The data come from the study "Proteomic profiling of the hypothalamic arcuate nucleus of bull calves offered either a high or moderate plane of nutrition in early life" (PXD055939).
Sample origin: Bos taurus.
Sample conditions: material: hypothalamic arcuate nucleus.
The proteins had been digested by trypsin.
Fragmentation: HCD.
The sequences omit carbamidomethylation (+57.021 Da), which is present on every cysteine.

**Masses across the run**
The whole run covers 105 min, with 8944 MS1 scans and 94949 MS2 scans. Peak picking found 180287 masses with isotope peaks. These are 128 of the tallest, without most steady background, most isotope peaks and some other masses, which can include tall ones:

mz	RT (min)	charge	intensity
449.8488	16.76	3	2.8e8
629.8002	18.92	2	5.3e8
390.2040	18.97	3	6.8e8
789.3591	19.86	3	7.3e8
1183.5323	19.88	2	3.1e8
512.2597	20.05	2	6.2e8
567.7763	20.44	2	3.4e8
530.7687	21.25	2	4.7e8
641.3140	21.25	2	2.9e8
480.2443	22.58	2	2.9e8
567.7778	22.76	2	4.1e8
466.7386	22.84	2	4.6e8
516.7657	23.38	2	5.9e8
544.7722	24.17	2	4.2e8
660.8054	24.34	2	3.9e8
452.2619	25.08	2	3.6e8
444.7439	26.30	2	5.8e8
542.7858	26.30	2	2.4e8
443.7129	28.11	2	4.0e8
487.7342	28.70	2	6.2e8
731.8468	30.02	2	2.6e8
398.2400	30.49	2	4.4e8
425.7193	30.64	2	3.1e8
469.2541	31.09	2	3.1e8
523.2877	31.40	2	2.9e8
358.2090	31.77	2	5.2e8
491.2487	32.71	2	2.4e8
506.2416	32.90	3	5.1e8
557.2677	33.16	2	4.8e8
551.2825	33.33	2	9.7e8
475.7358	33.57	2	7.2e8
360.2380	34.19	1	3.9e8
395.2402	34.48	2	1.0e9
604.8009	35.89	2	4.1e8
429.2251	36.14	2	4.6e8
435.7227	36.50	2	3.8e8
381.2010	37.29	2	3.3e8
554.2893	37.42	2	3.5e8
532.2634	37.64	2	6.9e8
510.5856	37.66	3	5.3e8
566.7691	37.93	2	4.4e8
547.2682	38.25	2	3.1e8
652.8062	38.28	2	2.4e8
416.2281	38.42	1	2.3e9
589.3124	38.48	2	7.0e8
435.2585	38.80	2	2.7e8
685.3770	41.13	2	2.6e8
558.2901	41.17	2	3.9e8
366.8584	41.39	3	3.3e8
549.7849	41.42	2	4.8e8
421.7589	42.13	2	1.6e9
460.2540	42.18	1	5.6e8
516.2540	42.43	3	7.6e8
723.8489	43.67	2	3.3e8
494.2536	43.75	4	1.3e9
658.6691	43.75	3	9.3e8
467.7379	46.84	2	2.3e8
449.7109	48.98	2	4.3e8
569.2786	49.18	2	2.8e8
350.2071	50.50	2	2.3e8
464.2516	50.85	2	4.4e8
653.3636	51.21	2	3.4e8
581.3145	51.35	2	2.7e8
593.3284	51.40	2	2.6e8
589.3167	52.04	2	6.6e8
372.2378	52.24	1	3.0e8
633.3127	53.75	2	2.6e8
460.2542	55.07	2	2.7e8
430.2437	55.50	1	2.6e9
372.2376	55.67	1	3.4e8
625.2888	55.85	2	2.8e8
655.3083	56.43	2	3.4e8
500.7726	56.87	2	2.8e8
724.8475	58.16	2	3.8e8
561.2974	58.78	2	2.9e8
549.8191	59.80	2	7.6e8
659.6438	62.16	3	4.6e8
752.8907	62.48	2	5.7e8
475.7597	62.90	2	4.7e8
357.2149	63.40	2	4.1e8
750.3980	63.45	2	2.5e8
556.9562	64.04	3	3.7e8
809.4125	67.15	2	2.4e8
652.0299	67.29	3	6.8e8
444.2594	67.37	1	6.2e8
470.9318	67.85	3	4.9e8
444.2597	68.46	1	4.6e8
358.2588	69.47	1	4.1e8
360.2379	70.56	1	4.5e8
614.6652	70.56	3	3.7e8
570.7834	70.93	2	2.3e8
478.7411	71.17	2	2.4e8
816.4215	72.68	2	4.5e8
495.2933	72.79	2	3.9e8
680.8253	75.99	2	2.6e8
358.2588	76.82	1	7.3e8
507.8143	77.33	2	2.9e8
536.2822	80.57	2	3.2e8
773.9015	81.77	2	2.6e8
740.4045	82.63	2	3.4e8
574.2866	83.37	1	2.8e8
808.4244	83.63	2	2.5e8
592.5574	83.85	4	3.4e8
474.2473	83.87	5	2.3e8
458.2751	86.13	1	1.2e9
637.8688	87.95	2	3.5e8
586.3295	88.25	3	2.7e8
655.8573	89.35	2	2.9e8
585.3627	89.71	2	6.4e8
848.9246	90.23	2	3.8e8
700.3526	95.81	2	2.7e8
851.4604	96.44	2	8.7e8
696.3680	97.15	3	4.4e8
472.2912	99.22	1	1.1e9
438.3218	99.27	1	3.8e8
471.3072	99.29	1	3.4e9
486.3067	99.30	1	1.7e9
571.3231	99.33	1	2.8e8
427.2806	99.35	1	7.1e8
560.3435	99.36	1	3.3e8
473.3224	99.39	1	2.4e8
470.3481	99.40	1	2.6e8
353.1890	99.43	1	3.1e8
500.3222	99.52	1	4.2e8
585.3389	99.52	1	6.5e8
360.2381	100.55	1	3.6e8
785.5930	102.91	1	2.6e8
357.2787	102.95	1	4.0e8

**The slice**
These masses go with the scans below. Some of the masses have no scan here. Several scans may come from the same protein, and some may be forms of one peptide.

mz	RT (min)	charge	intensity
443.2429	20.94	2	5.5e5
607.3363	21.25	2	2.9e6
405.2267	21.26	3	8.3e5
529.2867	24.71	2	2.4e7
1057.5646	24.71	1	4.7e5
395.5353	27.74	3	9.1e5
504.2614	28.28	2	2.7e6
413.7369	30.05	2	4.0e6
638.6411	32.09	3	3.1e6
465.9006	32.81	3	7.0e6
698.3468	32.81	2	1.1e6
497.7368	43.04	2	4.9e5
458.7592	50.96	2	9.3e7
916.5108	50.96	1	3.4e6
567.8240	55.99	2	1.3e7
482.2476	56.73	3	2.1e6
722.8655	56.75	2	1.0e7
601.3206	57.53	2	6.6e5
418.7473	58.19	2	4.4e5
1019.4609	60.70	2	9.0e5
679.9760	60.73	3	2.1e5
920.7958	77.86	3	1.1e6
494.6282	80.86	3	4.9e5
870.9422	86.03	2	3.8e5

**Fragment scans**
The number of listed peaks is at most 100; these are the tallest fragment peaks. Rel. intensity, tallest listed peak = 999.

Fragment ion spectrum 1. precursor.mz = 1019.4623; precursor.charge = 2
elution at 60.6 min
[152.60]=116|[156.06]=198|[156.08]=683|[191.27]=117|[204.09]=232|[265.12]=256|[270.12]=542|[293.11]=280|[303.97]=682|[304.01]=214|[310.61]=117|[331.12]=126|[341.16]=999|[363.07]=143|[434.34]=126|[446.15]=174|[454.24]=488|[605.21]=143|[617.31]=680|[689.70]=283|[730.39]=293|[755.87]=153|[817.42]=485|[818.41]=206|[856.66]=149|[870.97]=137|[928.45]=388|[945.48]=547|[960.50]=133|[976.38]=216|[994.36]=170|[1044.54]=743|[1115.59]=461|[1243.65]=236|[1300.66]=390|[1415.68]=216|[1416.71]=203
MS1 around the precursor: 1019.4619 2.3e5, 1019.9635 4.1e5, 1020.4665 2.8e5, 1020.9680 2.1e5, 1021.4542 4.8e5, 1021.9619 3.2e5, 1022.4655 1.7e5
Peptide call: YEGSGEDGGAAVQSLYIANH
Confidence in the match: 99%
Source protein: Fructose-bisphosphate aldolase (ALDOC, A0A3S5ZPB0)
Peak identities: 156.08 [y1] | 265.12 [a2] | 270.12 [y2] | 293.11 [b2] | 331.12 [internal EGSG] | 341.16 [y3] | 454.24 [y4] | 617.31 [y5] | 730.39 [y6] | 817.42 [y7] | 928.45 [y8-NH3] | 945.48 [y8] | 976.38 [b11-H2O] | 1044.54 [y9] | 1115.59 [y10] | 1243.65 [y12] | 1300.66 [y13] | 1415.68 [y14]

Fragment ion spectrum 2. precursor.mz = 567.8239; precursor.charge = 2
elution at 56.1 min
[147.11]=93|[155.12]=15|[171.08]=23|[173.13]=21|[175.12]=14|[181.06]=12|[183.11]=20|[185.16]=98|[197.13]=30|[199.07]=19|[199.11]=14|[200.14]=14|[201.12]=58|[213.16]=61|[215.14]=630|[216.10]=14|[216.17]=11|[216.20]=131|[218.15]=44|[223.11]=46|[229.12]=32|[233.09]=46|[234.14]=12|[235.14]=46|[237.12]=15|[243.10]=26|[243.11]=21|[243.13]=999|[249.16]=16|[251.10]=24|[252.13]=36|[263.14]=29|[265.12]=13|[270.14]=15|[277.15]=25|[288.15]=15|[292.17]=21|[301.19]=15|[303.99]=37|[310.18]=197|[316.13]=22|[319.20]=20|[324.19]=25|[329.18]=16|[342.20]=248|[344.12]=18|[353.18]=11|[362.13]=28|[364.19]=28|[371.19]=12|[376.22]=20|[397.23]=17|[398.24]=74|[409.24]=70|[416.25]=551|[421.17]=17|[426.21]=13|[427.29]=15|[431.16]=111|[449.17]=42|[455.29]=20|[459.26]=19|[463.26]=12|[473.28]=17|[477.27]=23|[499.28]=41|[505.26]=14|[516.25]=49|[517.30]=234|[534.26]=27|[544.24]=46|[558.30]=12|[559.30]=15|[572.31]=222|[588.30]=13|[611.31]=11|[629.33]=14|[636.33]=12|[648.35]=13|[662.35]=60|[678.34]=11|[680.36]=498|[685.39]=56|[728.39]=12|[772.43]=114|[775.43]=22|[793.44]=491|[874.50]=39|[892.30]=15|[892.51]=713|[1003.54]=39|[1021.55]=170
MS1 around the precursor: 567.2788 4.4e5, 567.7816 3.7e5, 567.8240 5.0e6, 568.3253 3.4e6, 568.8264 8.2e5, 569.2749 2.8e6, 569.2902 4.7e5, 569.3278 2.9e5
Peptide call: IEVLYTPTAK
Confidence in the match: 99%
Source protein: Cell adhesion molecule 3 (CADM3, A0A3Q1M7P7)
Peak identities: 147.11 [y1] | 185.16 [internal VL-CO] | 199.11 [internal TP] | 200.14 [y2-H2O] | 201.12 [y2-NH3] | 213.16 [internal VL] | 215.14 [a2] | 218.15 [y2] | 229.12 [internal EV] | 237.12 [internal YT-CO] | 243.13 [b2] | 249.16 [internal LY-CO] | 252.13 [internal PTA-H2O] | 265.12 [internal YT] | 270.14 [internal PTA] | 277.15 [internal LY] | 301.19 [y3-H2O] | 319.20 [y3] | 324.19 [b3-H2O] | 342.20 [b3] | 376.22 [internal VLY] | 397.23 [y7++] | 398.24 [y4-H2O] | 416.25 [y4] | 427.29 [a4] | 455.29 [b4] | 477.27 [internal VLYT] | 499.28 [y5-H2O] | 505.26 [internal EVLY] | 517.30 [y5] | 662.35 [y6-H2O] | 680.36 [y6] | 775.43 [y7-H2O] | 793.44 [y7] | 874.50 [y8-H2O] | 892.51 [y8] | 1003.54 [y9-H2O] | 1021.55 [y9]

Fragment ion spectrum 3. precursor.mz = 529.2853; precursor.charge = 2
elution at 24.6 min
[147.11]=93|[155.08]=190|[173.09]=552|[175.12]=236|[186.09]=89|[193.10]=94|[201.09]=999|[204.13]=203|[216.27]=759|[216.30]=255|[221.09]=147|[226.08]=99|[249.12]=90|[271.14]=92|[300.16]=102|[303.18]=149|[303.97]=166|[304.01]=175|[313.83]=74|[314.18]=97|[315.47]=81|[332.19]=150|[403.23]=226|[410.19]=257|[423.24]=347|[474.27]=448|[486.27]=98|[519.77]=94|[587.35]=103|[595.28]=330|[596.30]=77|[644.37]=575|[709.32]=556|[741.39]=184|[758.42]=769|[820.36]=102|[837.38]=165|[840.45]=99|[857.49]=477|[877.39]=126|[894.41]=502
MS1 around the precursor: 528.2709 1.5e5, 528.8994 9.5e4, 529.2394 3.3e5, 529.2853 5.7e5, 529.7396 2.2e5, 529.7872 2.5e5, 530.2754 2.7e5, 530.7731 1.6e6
Peptide call: AEVNGLAAQGK
Confidence in the match: 99%
Source protein: Fructose-bisphosphate aldolase (ALDOC, A0A3S5ZPB0)
Peak identities: 147.11 [y1] | 173.09 [a2] | 186.09 [internal QG] | 201.09 [b2] | 204.13 [y2] | 271.14 [internal VNG] | 300.16 [b3] | 314.18 [y3-H2O] | 332.19 [y3] | 403.23 [y4] | 474.27 [y5] | 587.35 [y6] | 644.37 [y7] | 741.39 [y8-NH3] | 758.42 [y8] | 840.45 [y9-NH3] | 857.49 [y9]
Looks chimeric with: YGQNGDFTR [z=2] - 175.12 [y1] | 221.09 [b2] | 423.24 [y3] | 595.28 [y5] | 709.32 [y6] | 837.38 [y7] | 894.41 [y8]

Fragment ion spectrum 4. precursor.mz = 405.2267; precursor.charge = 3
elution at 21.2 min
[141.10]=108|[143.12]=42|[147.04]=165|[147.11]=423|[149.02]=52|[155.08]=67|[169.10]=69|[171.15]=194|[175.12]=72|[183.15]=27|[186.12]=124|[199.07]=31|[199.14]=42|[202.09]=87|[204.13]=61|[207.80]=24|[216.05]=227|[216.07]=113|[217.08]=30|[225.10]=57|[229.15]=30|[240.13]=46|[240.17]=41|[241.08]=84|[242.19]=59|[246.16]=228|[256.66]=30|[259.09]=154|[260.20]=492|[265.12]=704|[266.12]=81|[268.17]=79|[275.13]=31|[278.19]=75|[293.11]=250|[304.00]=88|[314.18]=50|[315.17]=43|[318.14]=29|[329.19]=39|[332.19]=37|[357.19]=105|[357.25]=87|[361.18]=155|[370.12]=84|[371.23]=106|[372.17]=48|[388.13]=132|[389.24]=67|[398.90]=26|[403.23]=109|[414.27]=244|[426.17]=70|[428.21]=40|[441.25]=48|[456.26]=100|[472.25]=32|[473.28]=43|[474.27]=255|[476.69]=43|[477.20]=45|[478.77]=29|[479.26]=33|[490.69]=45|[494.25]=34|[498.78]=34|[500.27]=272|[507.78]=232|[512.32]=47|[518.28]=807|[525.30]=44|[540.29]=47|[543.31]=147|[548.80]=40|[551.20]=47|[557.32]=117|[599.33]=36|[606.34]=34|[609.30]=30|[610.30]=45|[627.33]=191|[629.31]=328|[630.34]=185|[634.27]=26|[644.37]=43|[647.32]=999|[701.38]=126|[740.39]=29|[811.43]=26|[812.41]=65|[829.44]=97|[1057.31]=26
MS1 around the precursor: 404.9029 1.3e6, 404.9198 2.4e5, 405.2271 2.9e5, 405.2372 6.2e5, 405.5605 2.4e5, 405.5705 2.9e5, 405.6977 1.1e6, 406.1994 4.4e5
Compared with scan 3, this peptide measures about 156.10 Da heavier. Shared peaks include that scan's y1, y2, y3, y4, y5 and y7. Shifted by that mass: scan 3's b2 to 357.19 (b3 here), b3 to 456.26 (b4 here).
Peptide call: RAEVNGLAAQGK
Confidence in the match: 90%
Source protein: Fructose-bisphosphate aldolase (ALDOC, A0A3S5ZPB0)
Peak identities: 147.11 [y1] | 186.12 [y2-H2O] | 204.13 [y2] | 314.18 [y3-H2O] | 315.17 [y3-NH3] | 329.19 [a3] | 332.19 [y3] | 357.19 [b3] | 403.23 [y4] | 456.26 [b4] | 474.27 [y5] | 609.30 [b6-H2O] | 610.30 [b6-NH3] | 627.33 [b6] | 644.37 [y7]

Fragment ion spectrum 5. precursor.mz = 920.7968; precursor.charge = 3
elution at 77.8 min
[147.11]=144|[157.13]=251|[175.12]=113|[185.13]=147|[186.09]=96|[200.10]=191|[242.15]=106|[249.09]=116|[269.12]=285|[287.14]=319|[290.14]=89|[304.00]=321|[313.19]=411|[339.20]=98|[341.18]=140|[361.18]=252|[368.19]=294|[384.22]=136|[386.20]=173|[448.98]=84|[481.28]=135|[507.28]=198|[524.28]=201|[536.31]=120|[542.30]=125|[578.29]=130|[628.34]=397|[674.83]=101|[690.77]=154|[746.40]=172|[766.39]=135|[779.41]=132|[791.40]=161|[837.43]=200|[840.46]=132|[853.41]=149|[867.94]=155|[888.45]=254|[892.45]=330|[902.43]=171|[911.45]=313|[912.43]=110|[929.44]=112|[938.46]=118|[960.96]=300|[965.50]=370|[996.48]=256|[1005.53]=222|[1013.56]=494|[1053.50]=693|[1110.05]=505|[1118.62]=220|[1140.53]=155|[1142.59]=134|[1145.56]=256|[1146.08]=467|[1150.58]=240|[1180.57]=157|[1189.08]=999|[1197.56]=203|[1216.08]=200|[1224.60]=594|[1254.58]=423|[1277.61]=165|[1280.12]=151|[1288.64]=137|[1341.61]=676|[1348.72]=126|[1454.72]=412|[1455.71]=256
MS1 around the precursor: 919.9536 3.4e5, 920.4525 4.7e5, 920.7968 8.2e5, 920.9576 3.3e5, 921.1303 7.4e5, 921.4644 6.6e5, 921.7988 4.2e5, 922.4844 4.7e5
Peptide call: ALQASALNAWRGQQDNAGAATEEFIK
Confidence in the match: 99%
Source protein: Fructose-bisphosphate aldolase (ALDOC, A0A3S5ZPB0)
Peak identities: 147.11 [y1] | 157.13 [a2] | 185.13 [b2] | 186.09 [internal NA] | 200.10 [internal QA] | 242.15 [internal LQ] | 269.12 [internal QAS-H2O] | 287.14 [internal QAS] | 313.19 [b3] | 384.22 [b4] | 386.20 [internal SALN] | 524.28 [b6-H2O] | 536.31 [y4] | 542.30 [b6] | 766.39 [y6] | 837.43 [y7] | 840.46 [b9] | 867.94 [y16++] | 960.96 [y17++] | 965.50 [y9] | 996.48 [y18++] | 1053.50 [y19++] | 1110.05 [y20++] | 1145.56 [y21++] | 1150.58 [y11] | 1180.57 [y22-NH3++] | 1189.08 [y22++] | 1216.08 [y23-NH3++] | 1224.60 [y23++] | 1280.12 [y24-NH3++] | 1288.64 [y24++]

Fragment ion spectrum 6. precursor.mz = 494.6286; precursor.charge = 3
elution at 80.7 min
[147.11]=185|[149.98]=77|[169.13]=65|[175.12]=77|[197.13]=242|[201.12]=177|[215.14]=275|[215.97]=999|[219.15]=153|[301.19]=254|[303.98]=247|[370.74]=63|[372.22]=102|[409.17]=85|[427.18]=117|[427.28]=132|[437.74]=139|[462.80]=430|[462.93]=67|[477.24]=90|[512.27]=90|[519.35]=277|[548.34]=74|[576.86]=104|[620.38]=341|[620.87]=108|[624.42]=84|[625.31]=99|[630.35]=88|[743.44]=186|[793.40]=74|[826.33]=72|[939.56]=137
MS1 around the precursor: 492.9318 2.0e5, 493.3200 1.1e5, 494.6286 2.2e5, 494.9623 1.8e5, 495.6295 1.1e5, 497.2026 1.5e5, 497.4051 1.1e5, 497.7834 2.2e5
Peptide call: ELSDIALRIVAPGK
Confidence in the match: 99%
Source protein: Fructose-bisphosphate aldolase (ALDOC, A0A3S5ZPB0)
Peak identities: 147.11 [y1] | 215.14 [a2] | 301.19 [y3] | 370.74 [y7++] | 372.22 [y4] | 427.18 [b4-H2O] | 427.28 [y8++] | 462.80 [y9++] | 519.35 [y10++] | 576.86 [y11++] | 620.38 [y12++]

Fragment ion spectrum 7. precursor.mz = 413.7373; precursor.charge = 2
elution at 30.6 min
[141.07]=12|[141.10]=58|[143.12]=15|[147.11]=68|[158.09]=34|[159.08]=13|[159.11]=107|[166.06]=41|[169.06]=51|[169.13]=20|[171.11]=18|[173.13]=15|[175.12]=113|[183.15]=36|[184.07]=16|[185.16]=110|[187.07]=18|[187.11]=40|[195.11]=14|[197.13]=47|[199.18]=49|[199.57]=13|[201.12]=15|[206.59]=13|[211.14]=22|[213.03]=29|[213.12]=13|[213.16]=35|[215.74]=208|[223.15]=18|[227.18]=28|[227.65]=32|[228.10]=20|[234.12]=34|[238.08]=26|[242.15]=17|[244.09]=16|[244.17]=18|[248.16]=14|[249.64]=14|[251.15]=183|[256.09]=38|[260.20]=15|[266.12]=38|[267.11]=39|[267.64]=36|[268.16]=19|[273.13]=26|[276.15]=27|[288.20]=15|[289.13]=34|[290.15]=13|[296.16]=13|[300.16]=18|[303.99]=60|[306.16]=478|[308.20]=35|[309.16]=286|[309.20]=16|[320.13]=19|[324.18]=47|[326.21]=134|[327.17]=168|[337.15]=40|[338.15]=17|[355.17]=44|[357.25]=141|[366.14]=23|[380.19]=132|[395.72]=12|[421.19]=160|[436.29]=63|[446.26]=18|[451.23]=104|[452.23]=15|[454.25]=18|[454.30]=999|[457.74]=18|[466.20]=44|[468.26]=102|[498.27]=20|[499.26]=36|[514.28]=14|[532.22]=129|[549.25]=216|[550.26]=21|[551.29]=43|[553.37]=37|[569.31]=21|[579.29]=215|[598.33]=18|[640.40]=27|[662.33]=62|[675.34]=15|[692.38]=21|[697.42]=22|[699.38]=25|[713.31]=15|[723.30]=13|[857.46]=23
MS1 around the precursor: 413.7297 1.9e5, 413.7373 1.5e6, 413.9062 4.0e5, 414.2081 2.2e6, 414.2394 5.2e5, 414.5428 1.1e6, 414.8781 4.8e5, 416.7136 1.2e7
Peptide call: EGSVPPLK
Confidence in the match: 99%
Source protein: Cell adhesion molecule 3 (CADM3, A0A3Q1M7P7)
Peak identities: 147.11 [y1] | 159.08 [a2] | 169.06 [b2-H2O] | 187.07 [b2] | 227.65 [y4++] | 256.09 [b3-H2O] | 260.20 [y2] | 308.20 [internal PPL] | 355.17 [b4-H2O] | 357.25 [y3] | 436.29 [y4-H2O] | 454.30 [y4] | 553.37 [y5] | 640.40 [y6]

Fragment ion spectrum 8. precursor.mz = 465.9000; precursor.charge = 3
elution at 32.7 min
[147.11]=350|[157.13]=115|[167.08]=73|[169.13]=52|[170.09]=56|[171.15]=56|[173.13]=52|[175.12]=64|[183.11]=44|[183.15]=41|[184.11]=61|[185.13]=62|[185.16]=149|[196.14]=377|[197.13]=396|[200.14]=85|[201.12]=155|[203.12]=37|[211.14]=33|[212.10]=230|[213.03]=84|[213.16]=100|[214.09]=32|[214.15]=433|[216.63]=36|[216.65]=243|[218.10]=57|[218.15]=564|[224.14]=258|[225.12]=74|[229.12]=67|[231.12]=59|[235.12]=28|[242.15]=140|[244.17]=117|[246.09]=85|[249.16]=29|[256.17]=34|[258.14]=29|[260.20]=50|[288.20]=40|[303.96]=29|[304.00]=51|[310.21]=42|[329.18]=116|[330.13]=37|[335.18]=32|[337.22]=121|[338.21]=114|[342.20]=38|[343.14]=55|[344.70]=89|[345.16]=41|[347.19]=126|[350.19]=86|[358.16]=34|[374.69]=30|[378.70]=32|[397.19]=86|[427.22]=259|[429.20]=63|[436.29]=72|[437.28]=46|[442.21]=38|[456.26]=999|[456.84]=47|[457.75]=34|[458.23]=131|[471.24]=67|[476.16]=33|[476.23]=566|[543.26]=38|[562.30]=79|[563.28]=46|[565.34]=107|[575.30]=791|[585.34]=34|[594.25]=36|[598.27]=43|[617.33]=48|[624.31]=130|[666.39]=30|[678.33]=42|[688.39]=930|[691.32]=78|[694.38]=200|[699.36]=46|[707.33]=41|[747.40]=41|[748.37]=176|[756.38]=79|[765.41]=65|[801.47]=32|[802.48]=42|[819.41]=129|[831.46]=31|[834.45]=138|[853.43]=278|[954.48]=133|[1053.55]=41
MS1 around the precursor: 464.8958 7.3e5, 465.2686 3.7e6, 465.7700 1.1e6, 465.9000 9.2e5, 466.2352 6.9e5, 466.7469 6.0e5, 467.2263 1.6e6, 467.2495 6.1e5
Peptide call: PNMVTPGHACAIK
Confidence in the match: 90%
Source protein: Fructose-bisphosphate aldolase (ALDOC, A0A3S5ZPB0)
Peak identities: 147.11 [y1] | 184.11 [a2] | 212.10 [b2] | 260.20 [y2] | 343.14 [b3] | 350.19 [y6++] | 378.70 [y7++] | 427.22 [y8++] | 442.21 [b4] | 543.26 [b5] | 562.30 [y5] | 699.36 [y6] | 756.38 [y7] | 853.43 [y8] | 954.48 [y9] | 1053.55 [y10]

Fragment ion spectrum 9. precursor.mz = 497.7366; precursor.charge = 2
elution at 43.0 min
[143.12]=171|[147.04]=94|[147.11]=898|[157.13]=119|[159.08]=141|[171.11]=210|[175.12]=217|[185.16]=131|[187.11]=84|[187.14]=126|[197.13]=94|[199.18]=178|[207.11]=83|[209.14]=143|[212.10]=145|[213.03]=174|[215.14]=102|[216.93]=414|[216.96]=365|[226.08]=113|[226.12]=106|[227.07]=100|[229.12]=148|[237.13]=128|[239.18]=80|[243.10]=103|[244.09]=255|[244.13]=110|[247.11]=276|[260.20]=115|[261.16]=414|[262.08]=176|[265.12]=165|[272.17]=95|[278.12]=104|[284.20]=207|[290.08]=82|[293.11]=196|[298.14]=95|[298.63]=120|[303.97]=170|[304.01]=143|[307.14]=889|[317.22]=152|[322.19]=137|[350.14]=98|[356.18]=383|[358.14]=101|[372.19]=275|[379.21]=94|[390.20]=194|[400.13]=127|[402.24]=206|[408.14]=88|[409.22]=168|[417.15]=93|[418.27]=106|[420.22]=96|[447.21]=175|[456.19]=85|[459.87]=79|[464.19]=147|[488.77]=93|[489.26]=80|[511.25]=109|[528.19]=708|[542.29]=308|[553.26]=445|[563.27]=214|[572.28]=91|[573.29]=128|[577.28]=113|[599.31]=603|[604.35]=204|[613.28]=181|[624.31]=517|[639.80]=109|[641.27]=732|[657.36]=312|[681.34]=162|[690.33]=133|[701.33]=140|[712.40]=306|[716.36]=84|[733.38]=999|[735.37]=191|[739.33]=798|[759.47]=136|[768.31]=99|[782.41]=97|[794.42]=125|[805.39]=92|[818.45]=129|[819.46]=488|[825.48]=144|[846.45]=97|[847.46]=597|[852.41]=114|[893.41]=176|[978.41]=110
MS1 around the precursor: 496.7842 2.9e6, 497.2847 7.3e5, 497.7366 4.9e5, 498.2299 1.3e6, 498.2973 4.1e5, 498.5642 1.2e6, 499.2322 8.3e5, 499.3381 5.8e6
Peptide call: TCEWTGLK
Confidence in the match: 90%
Source protein: WD repeat-containing protein 82 (WDR82, A7Z085)
Peak identities: 147.11 [y1] | 260.20 [y2] | 262.08 [b2] | 317.22 [y3] | 418.27 [y4] | 447.21 [y7++] | 604.35 [y5] | 716.36 [y6-NH3] | 733.38 [y6] | 893.41 [y7]
Looks chimeric with: DM[+15.9949]HQILDAYENK [z=3] - 261.16 [y2] | 390.20 [y3] | 400.13 [b3] | 528.19 [b4] | 553.26 [y4] | 641.27 [b5] | 739.33 [y6] | 852.41 [y7]

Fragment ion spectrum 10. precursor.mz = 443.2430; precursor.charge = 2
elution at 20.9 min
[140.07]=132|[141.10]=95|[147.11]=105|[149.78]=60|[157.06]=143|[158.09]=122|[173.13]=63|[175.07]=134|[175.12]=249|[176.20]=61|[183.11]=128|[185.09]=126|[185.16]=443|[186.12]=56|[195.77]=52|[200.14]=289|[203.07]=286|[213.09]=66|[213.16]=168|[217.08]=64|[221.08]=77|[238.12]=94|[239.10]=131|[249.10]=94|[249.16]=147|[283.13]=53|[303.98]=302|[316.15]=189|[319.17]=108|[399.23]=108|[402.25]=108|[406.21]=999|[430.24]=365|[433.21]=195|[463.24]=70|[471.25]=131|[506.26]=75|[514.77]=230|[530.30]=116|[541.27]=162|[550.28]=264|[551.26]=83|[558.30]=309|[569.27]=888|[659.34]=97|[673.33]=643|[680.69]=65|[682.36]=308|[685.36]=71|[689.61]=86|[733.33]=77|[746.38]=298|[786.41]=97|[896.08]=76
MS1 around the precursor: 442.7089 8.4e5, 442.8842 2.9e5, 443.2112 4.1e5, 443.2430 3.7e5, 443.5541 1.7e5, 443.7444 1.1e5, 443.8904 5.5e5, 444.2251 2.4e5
Peptide call: VLDQPSAR
Confidence in the match: 99%
Source protein: Pituitary adenylate cyclase-activating polypeptide (ADCYAP1, Q29W19)
Peak identities: 158.09 [y1-NH3] | 175.12 [y1] | 185.16 [a2] | 213.16 [b2] | 430.24 [y4] | 541.27 [y5-NH3] | 558.30 [y5] | 673.33 [y6] | 786.41 [y7]

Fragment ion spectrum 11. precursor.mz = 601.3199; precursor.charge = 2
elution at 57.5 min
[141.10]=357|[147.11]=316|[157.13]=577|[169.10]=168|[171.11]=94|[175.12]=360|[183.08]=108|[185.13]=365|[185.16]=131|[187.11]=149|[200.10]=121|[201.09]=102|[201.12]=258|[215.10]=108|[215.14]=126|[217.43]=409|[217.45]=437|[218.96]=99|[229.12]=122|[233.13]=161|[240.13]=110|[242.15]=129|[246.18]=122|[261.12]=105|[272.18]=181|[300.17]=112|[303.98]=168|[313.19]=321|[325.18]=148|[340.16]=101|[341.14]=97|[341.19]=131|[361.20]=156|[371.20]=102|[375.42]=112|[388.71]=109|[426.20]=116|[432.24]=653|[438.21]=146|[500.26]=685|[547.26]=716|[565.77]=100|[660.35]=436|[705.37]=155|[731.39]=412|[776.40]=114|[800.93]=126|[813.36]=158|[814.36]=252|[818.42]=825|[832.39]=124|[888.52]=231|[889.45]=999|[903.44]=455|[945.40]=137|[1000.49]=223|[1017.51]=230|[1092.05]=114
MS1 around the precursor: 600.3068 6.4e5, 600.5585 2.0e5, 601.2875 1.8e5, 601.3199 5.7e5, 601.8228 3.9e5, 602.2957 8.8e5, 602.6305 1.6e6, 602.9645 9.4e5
Peptide call: ALQASALN[+0.9840]AWR
Confidence in the match: 99%
Source protein: Fructose-bisphosphate aldolase (ALDOC, A0A3S5ZPB0)
Peak identities: 157.13 [a2] | 175.12 [y1] | 185.13 [b2] | 200.10 [internal QA] | 201.12 [internal LN[+0.9840]-CO] | 229.12 [internal LN[+0.9840]] | 242.15 [internal LQ] | 313.19 [b3] | 361.20 [y2] | 432.24 [y3] | 500.26 [y9-H2O++] | 547.26 [y4] | 660.35 [y5] | 731.39 [y6] | 818.42 [y7] | 889.45 [y8] | 1000.49 [y9-NH3] | 1017.51 [y9]

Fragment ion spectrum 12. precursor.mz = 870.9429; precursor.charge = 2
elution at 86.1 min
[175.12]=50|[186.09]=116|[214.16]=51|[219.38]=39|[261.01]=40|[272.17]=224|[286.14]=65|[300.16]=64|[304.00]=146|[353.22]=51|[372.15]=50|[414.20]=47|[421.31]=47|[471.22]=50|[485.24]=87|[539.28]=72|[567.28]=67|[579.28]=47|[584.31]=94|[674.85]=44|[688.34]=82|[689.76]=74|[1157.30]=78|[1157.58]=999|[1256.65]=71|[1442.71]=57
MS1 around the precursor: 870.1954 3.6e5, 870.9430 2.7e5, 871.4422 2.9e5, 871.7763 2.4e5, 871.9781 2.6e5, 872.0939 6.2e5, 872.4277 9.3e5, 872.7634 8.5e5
Peptide call: ANIDAVPVCIGPDFPR
Confidence in the match: 99%
Source protein: Alpha-ketoglutarate-dependent dioxygenase FTO (FTO, A0AAA9TZA6)
Peak identities: 175.12 [y1] | 186.09 [b2] | 272.17 [y2] | 286.14 [internal DAV] | 300.16 [internal IDA] | 414.20 [b4] | 485.24 [b5] | 567.28 [b6-NH3] | 579.28 [y10++] | 584.31 [b6] | 688.34 [y6] | 1157.58 [y10] | 1256.65 [y11] | 1442.71 [y13]

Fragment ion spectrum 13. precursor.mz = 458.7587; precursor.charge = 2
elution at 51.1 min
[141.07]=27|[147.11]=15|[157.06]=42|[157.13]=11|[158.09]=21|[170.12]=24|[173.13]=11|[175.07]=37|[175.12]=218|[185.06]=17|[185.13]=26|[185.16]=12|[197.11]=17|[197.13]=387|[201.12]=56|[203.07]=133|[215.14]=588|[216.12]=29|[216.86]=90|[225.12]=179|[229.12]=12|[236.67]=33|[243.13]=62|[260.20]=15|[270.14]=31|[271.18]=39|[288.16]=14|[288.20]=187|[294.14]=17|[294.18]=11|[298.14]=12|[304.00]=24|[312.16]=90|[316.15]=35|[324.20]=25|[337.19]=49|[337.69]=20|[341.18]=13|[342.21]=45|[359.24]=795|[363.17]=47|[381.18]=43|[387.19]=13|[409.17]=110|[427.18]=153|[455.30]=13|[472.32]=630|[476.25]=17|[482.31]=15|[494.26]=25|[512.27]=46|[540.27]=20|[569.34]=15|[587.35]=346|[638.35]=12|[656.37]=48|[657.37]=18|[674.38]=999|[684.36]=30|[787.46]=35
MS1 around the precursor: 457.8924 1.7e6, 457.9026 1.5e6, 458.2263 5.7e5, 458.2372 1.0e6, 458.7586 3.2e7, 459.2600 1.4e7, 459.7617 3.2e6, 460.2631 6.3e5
Against scan 6, this peptide measures about 565.36 Da lighter. Moved by the same mass, divided by the ion's charge: that scan's y10++ to 236.67 (y4++ here), y11++ to 294.18 (y5++ here), y12++ to 337.69 (y6++ here).
Peptide call: ELSDIALR
Confidence in the match: 99%
Source protein: Fructose-bisphosphate aldolase (ALDOC, A0A3S5ZPB0)
Peak identities: 157.13 [internal IA-CO] | 158.09 [y1-NH3] | 173.13 [internal LS-CO] | 175.07 [internal SD-CO] | 175.12 [y1] | 185.06 [internal SD-H2O] | 185.13 [internal IA] | 201.12 [internal LS] | 203.07 [internal SD] | 215.14 [a2] | 225.12 [b2-H2O] | 229.12 [internal DI] | 236.67 [y4++] | 243.13 [b2] | 271.18 [y2-NH3] | 288.20 [y2] | 294.18 [y5++] | 298.14 [internal LSD-H2O] | 312.16 [b3-H2O] | 316.15 [internal LSD] | 337.69 [y6++] | 342.21 [y3-NH3] | 359.24 [y3] | 387.19 [internal SDIA] | 427.18 [b4-H2O] | 455.30 [y4-NH3] | 472.32 [y4] | 540.27 [b5-H2O] | 569.34 [y5-H2O] | 587.35 [y5] | 656.37 [y6-H2O] | 674.38 [y6] | 787.46 [y7]

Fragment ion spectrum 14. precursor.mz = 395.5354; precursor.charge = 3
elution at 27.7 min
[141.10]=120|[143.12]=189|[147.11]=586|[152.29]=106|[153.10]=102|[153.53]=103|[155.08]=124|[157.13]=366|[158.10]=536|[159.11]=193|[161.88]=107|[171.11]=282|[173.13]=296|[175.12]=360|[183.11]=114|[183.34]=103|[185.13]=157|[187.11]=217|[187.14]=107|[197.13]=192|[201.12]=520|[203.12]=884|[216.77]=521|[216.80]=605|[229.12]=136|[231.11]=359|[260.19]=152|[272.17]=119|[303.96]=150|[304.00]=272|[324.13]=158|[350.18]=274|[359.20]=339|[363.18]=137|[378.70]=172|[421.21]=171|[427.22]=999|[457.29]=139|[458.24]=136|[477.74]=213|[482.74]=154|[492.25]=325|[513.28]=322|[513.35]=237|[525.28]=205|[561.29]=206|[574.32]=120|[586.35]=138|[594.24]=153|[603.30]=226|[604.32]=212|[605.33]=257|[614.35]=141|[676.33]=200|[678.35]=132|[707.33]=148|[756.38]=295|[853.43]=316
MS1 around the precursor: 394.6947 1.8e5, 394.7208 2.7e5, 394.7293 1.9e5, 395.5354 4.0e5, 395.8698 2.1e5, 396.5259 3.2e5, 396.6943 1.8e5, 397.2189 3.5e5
Against scan 8, the neutral mass is about 211.09 Da lighter. Shared peaks include scan 8's y1, y2, y6++, y7, y7++, y8 and y8++. Moved by the same mass: that scan's b4 to 231.11 (b2 here).
Peptide call: MVTPGHACAIK
Confidence in the match: 99%
Source protein: Fructose-bisphosphate aldolase (ALDOC, A0A3S5ZPB0)
Peak identities: 147.11 [y1] | 203.12 [a2] | 231.11 [b2] | 260.19 [y2] | 350.18 [y6++] | 363.18 [internal PGHA] | 378.70 [y7++] | 427.22 [y8++] | 477.74 [y9++] | 594.24 [internal PGHACA] | 676.33 [b7-H2O] | 756.38 [y7] | 853.43 [y8]

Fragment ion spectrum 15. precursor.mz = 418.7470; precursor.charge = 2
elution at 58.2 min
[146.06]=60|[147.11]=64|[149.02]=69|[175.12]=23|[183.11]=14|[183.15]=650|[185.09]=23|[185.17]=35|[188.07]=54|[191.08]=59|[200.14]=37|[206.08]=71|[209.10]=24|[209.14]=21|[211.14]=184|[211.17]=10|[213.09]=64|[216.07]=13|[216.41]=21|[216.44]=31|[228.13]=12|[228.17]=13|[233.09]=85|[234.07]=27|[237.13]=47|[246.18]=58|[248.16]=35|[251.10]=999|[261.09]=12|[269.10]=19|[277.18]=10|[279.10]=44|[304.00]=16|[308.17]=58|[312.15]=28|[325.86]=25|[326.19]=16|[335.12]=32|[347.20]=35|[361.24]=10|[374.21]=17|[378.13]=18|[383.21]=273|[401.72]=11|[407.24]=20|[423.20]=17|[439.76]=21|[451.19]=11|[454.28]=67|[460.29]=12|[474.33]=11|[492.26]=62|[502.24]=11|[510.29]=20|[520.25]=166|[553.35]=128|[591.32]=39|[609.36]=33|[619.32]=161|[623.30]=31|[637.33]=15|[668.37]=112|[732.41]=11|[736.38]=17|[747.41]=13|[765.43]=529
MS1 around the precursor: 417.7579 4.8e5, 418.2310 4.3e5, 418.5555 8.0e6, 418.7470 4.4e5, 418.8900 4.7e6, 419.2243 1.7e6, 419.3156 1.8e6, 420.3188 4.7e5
Peptide call: NLVYTVK
Confidence in the match: 85%
Other contenders: NLVSYLK, probability 5%
Different peptides fit this precursor.
Source protein: Macrophage-expressed gene 1 protein (MPEG1, Q2KJC3)
Peak identities for the leading candidate: 147.11 [y1] | 200.14 [a2] | 228.13 [b2] | 228.17 [y2-H2O] | 246.18 [y2] | 510.29 [y4] | 609.36 [y5]
Looks chimeric with: DYPLPDVAHVK [z=3] - 279.10 [b2] | 454.28 [y4] | 553.35 [y5] | 668.37 [y6] | 765.43 [y7]

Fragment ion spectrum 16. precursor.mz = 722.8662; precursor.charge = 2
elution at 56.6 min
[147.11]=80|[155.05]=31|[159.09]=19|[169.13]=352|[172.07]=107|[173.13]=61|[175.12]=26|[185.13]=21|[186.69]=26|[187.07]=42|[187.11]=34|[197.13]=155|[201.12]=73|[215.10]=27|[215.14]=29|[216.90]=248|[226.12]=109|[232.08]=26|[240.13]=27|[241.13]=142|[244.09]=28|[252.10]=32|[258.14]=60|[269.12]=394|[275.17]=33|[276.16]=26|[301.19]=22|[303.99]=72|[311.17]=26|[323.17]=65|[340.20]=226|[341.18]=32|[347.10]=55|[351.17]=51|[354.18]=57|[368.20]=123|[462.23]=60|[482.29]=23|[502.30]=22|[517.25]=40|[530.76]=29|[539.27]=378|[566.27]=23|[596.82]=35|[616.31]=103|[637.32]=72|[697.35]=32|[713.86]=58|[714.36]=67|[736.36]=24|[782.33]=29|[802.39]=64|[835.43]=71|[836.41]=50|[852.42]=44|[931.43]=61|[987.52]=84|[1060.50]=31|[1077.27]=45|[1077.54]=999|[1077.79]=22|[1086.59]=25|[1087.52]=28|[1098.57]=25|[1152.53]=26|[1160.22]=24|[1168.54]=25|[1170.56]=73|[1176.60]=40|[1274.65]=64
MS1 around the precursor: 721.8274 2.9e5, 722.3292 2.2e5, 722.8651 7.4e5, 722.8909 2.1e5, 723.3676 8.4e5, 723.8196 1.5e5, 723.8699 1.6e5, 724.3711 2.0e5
Peptide call: GNPVPQQYVWEK
Confidence in the match: 99%
Source protein: Cell adhesion molecule 3 (CADM3, A0A3Q1M7P7)
Peak identities: 147.11 [y1] | 155.05 [b2-NH3] | 159.09 [imm. W] | 169.13 [internal PV-CO] | 172.07 [b2] | 197.13 [internal PV] | 226.12 [internal PQ] | 241.13 [a3] | 252.10 [b3-NH3] | 258.14 [y2-H2O] | 269.12 [b3] | 276.16 [y2] | 311.17 [internal NPV] | 340.20 [a4] | 351.17 [b4-NH3] | 354.18 [internal PQQ] | 368.20 [b4] | 462.23 [y3] | 530.76 [y8-NH3++] | 539.27 [y8++] | 616.31 [internal PQQYV] | 713.86 [parent-H2O++] | 714.36 [parent-H2O++ 13C] | 802.39 [internal PQQYVW] | 852.42 [y6] | 1060.50 [y8-NH3] | 1077.54 [y8] | 1176.60 [y9]

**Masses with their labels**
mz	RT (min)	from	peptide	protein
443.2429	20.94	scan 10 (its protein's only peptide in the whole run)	VLDQPSAR	ADCYAP1 (rests on one peptide)
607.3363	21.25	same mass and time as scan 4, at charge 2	RAEVNGLAAQGK	ALDOC
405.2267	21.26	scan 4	RAEVNGLAAQGK	ALDOC
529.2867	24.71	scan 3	AEVNGLAAQGK	ALDOC
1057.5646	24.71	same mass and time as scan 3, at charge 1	AEVNGLAAQGK	ALDOC
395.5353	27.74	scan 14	MVTPGHACAIK	ALDOC
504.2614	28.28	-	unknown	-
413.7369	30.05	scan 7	EGSVPPLK	CADM3
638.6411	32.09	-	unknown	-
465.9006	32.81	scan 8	PNMVTPGHACAIK	ALDOC
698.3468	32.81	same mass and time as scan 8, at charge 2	PNMVTPGHACAIK	ALDOC
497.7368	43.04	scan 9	TCEWTGLK	WDR82
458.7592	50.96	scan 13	ELSDIALR	ALDOC
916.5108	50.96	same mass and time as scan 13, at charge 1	ELSDIALR	ALDOC
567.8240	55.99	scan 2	IEVLYTPTAK	CADM3
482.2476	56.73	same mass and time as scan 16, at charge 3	GNPVPQQYVWEK	CADM3
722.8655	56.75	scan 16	GNPVPQQYVWEK	CADM3
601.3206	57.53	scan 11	ALQASALN[+0.9840]AWR	ALDOC
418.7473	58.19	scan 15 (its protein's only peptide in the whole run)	NLVYTVK	MPEG1 (rests on one peptide)
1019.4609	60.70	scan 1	YEGSGEDGGAAVQSLYIANH	ALDOC
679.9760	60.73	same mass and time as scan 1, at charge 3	YEGSGEDGGAAVQSLYIANH	ALDOC
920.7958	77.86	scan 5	ALQASALNAWRGQQDNAGAATEEFIK	ALDOC
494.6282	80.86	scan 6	ELSDIALRIVAPGK	ALDOC
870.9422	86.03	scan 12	ANIDAVPVCIGPDFPR	FTO

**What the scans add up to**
- Scans 1, 3, 4, 5, 6, 8, 11, 13 and 14: 9 peptides of Fructose-bisphosphate aldolase (ALDOC, A0A3S5ZPB0). These scans cover residues 161-174, 377-389 and 451-508 of its 510 residues.
- Scans 2, 7 and 16: 3 peptides of Cell adhesion molecule 3 (CADM3, A0A3Q1M7P7). These scans cover residues 264-273 and 295-314 of its 435 residues.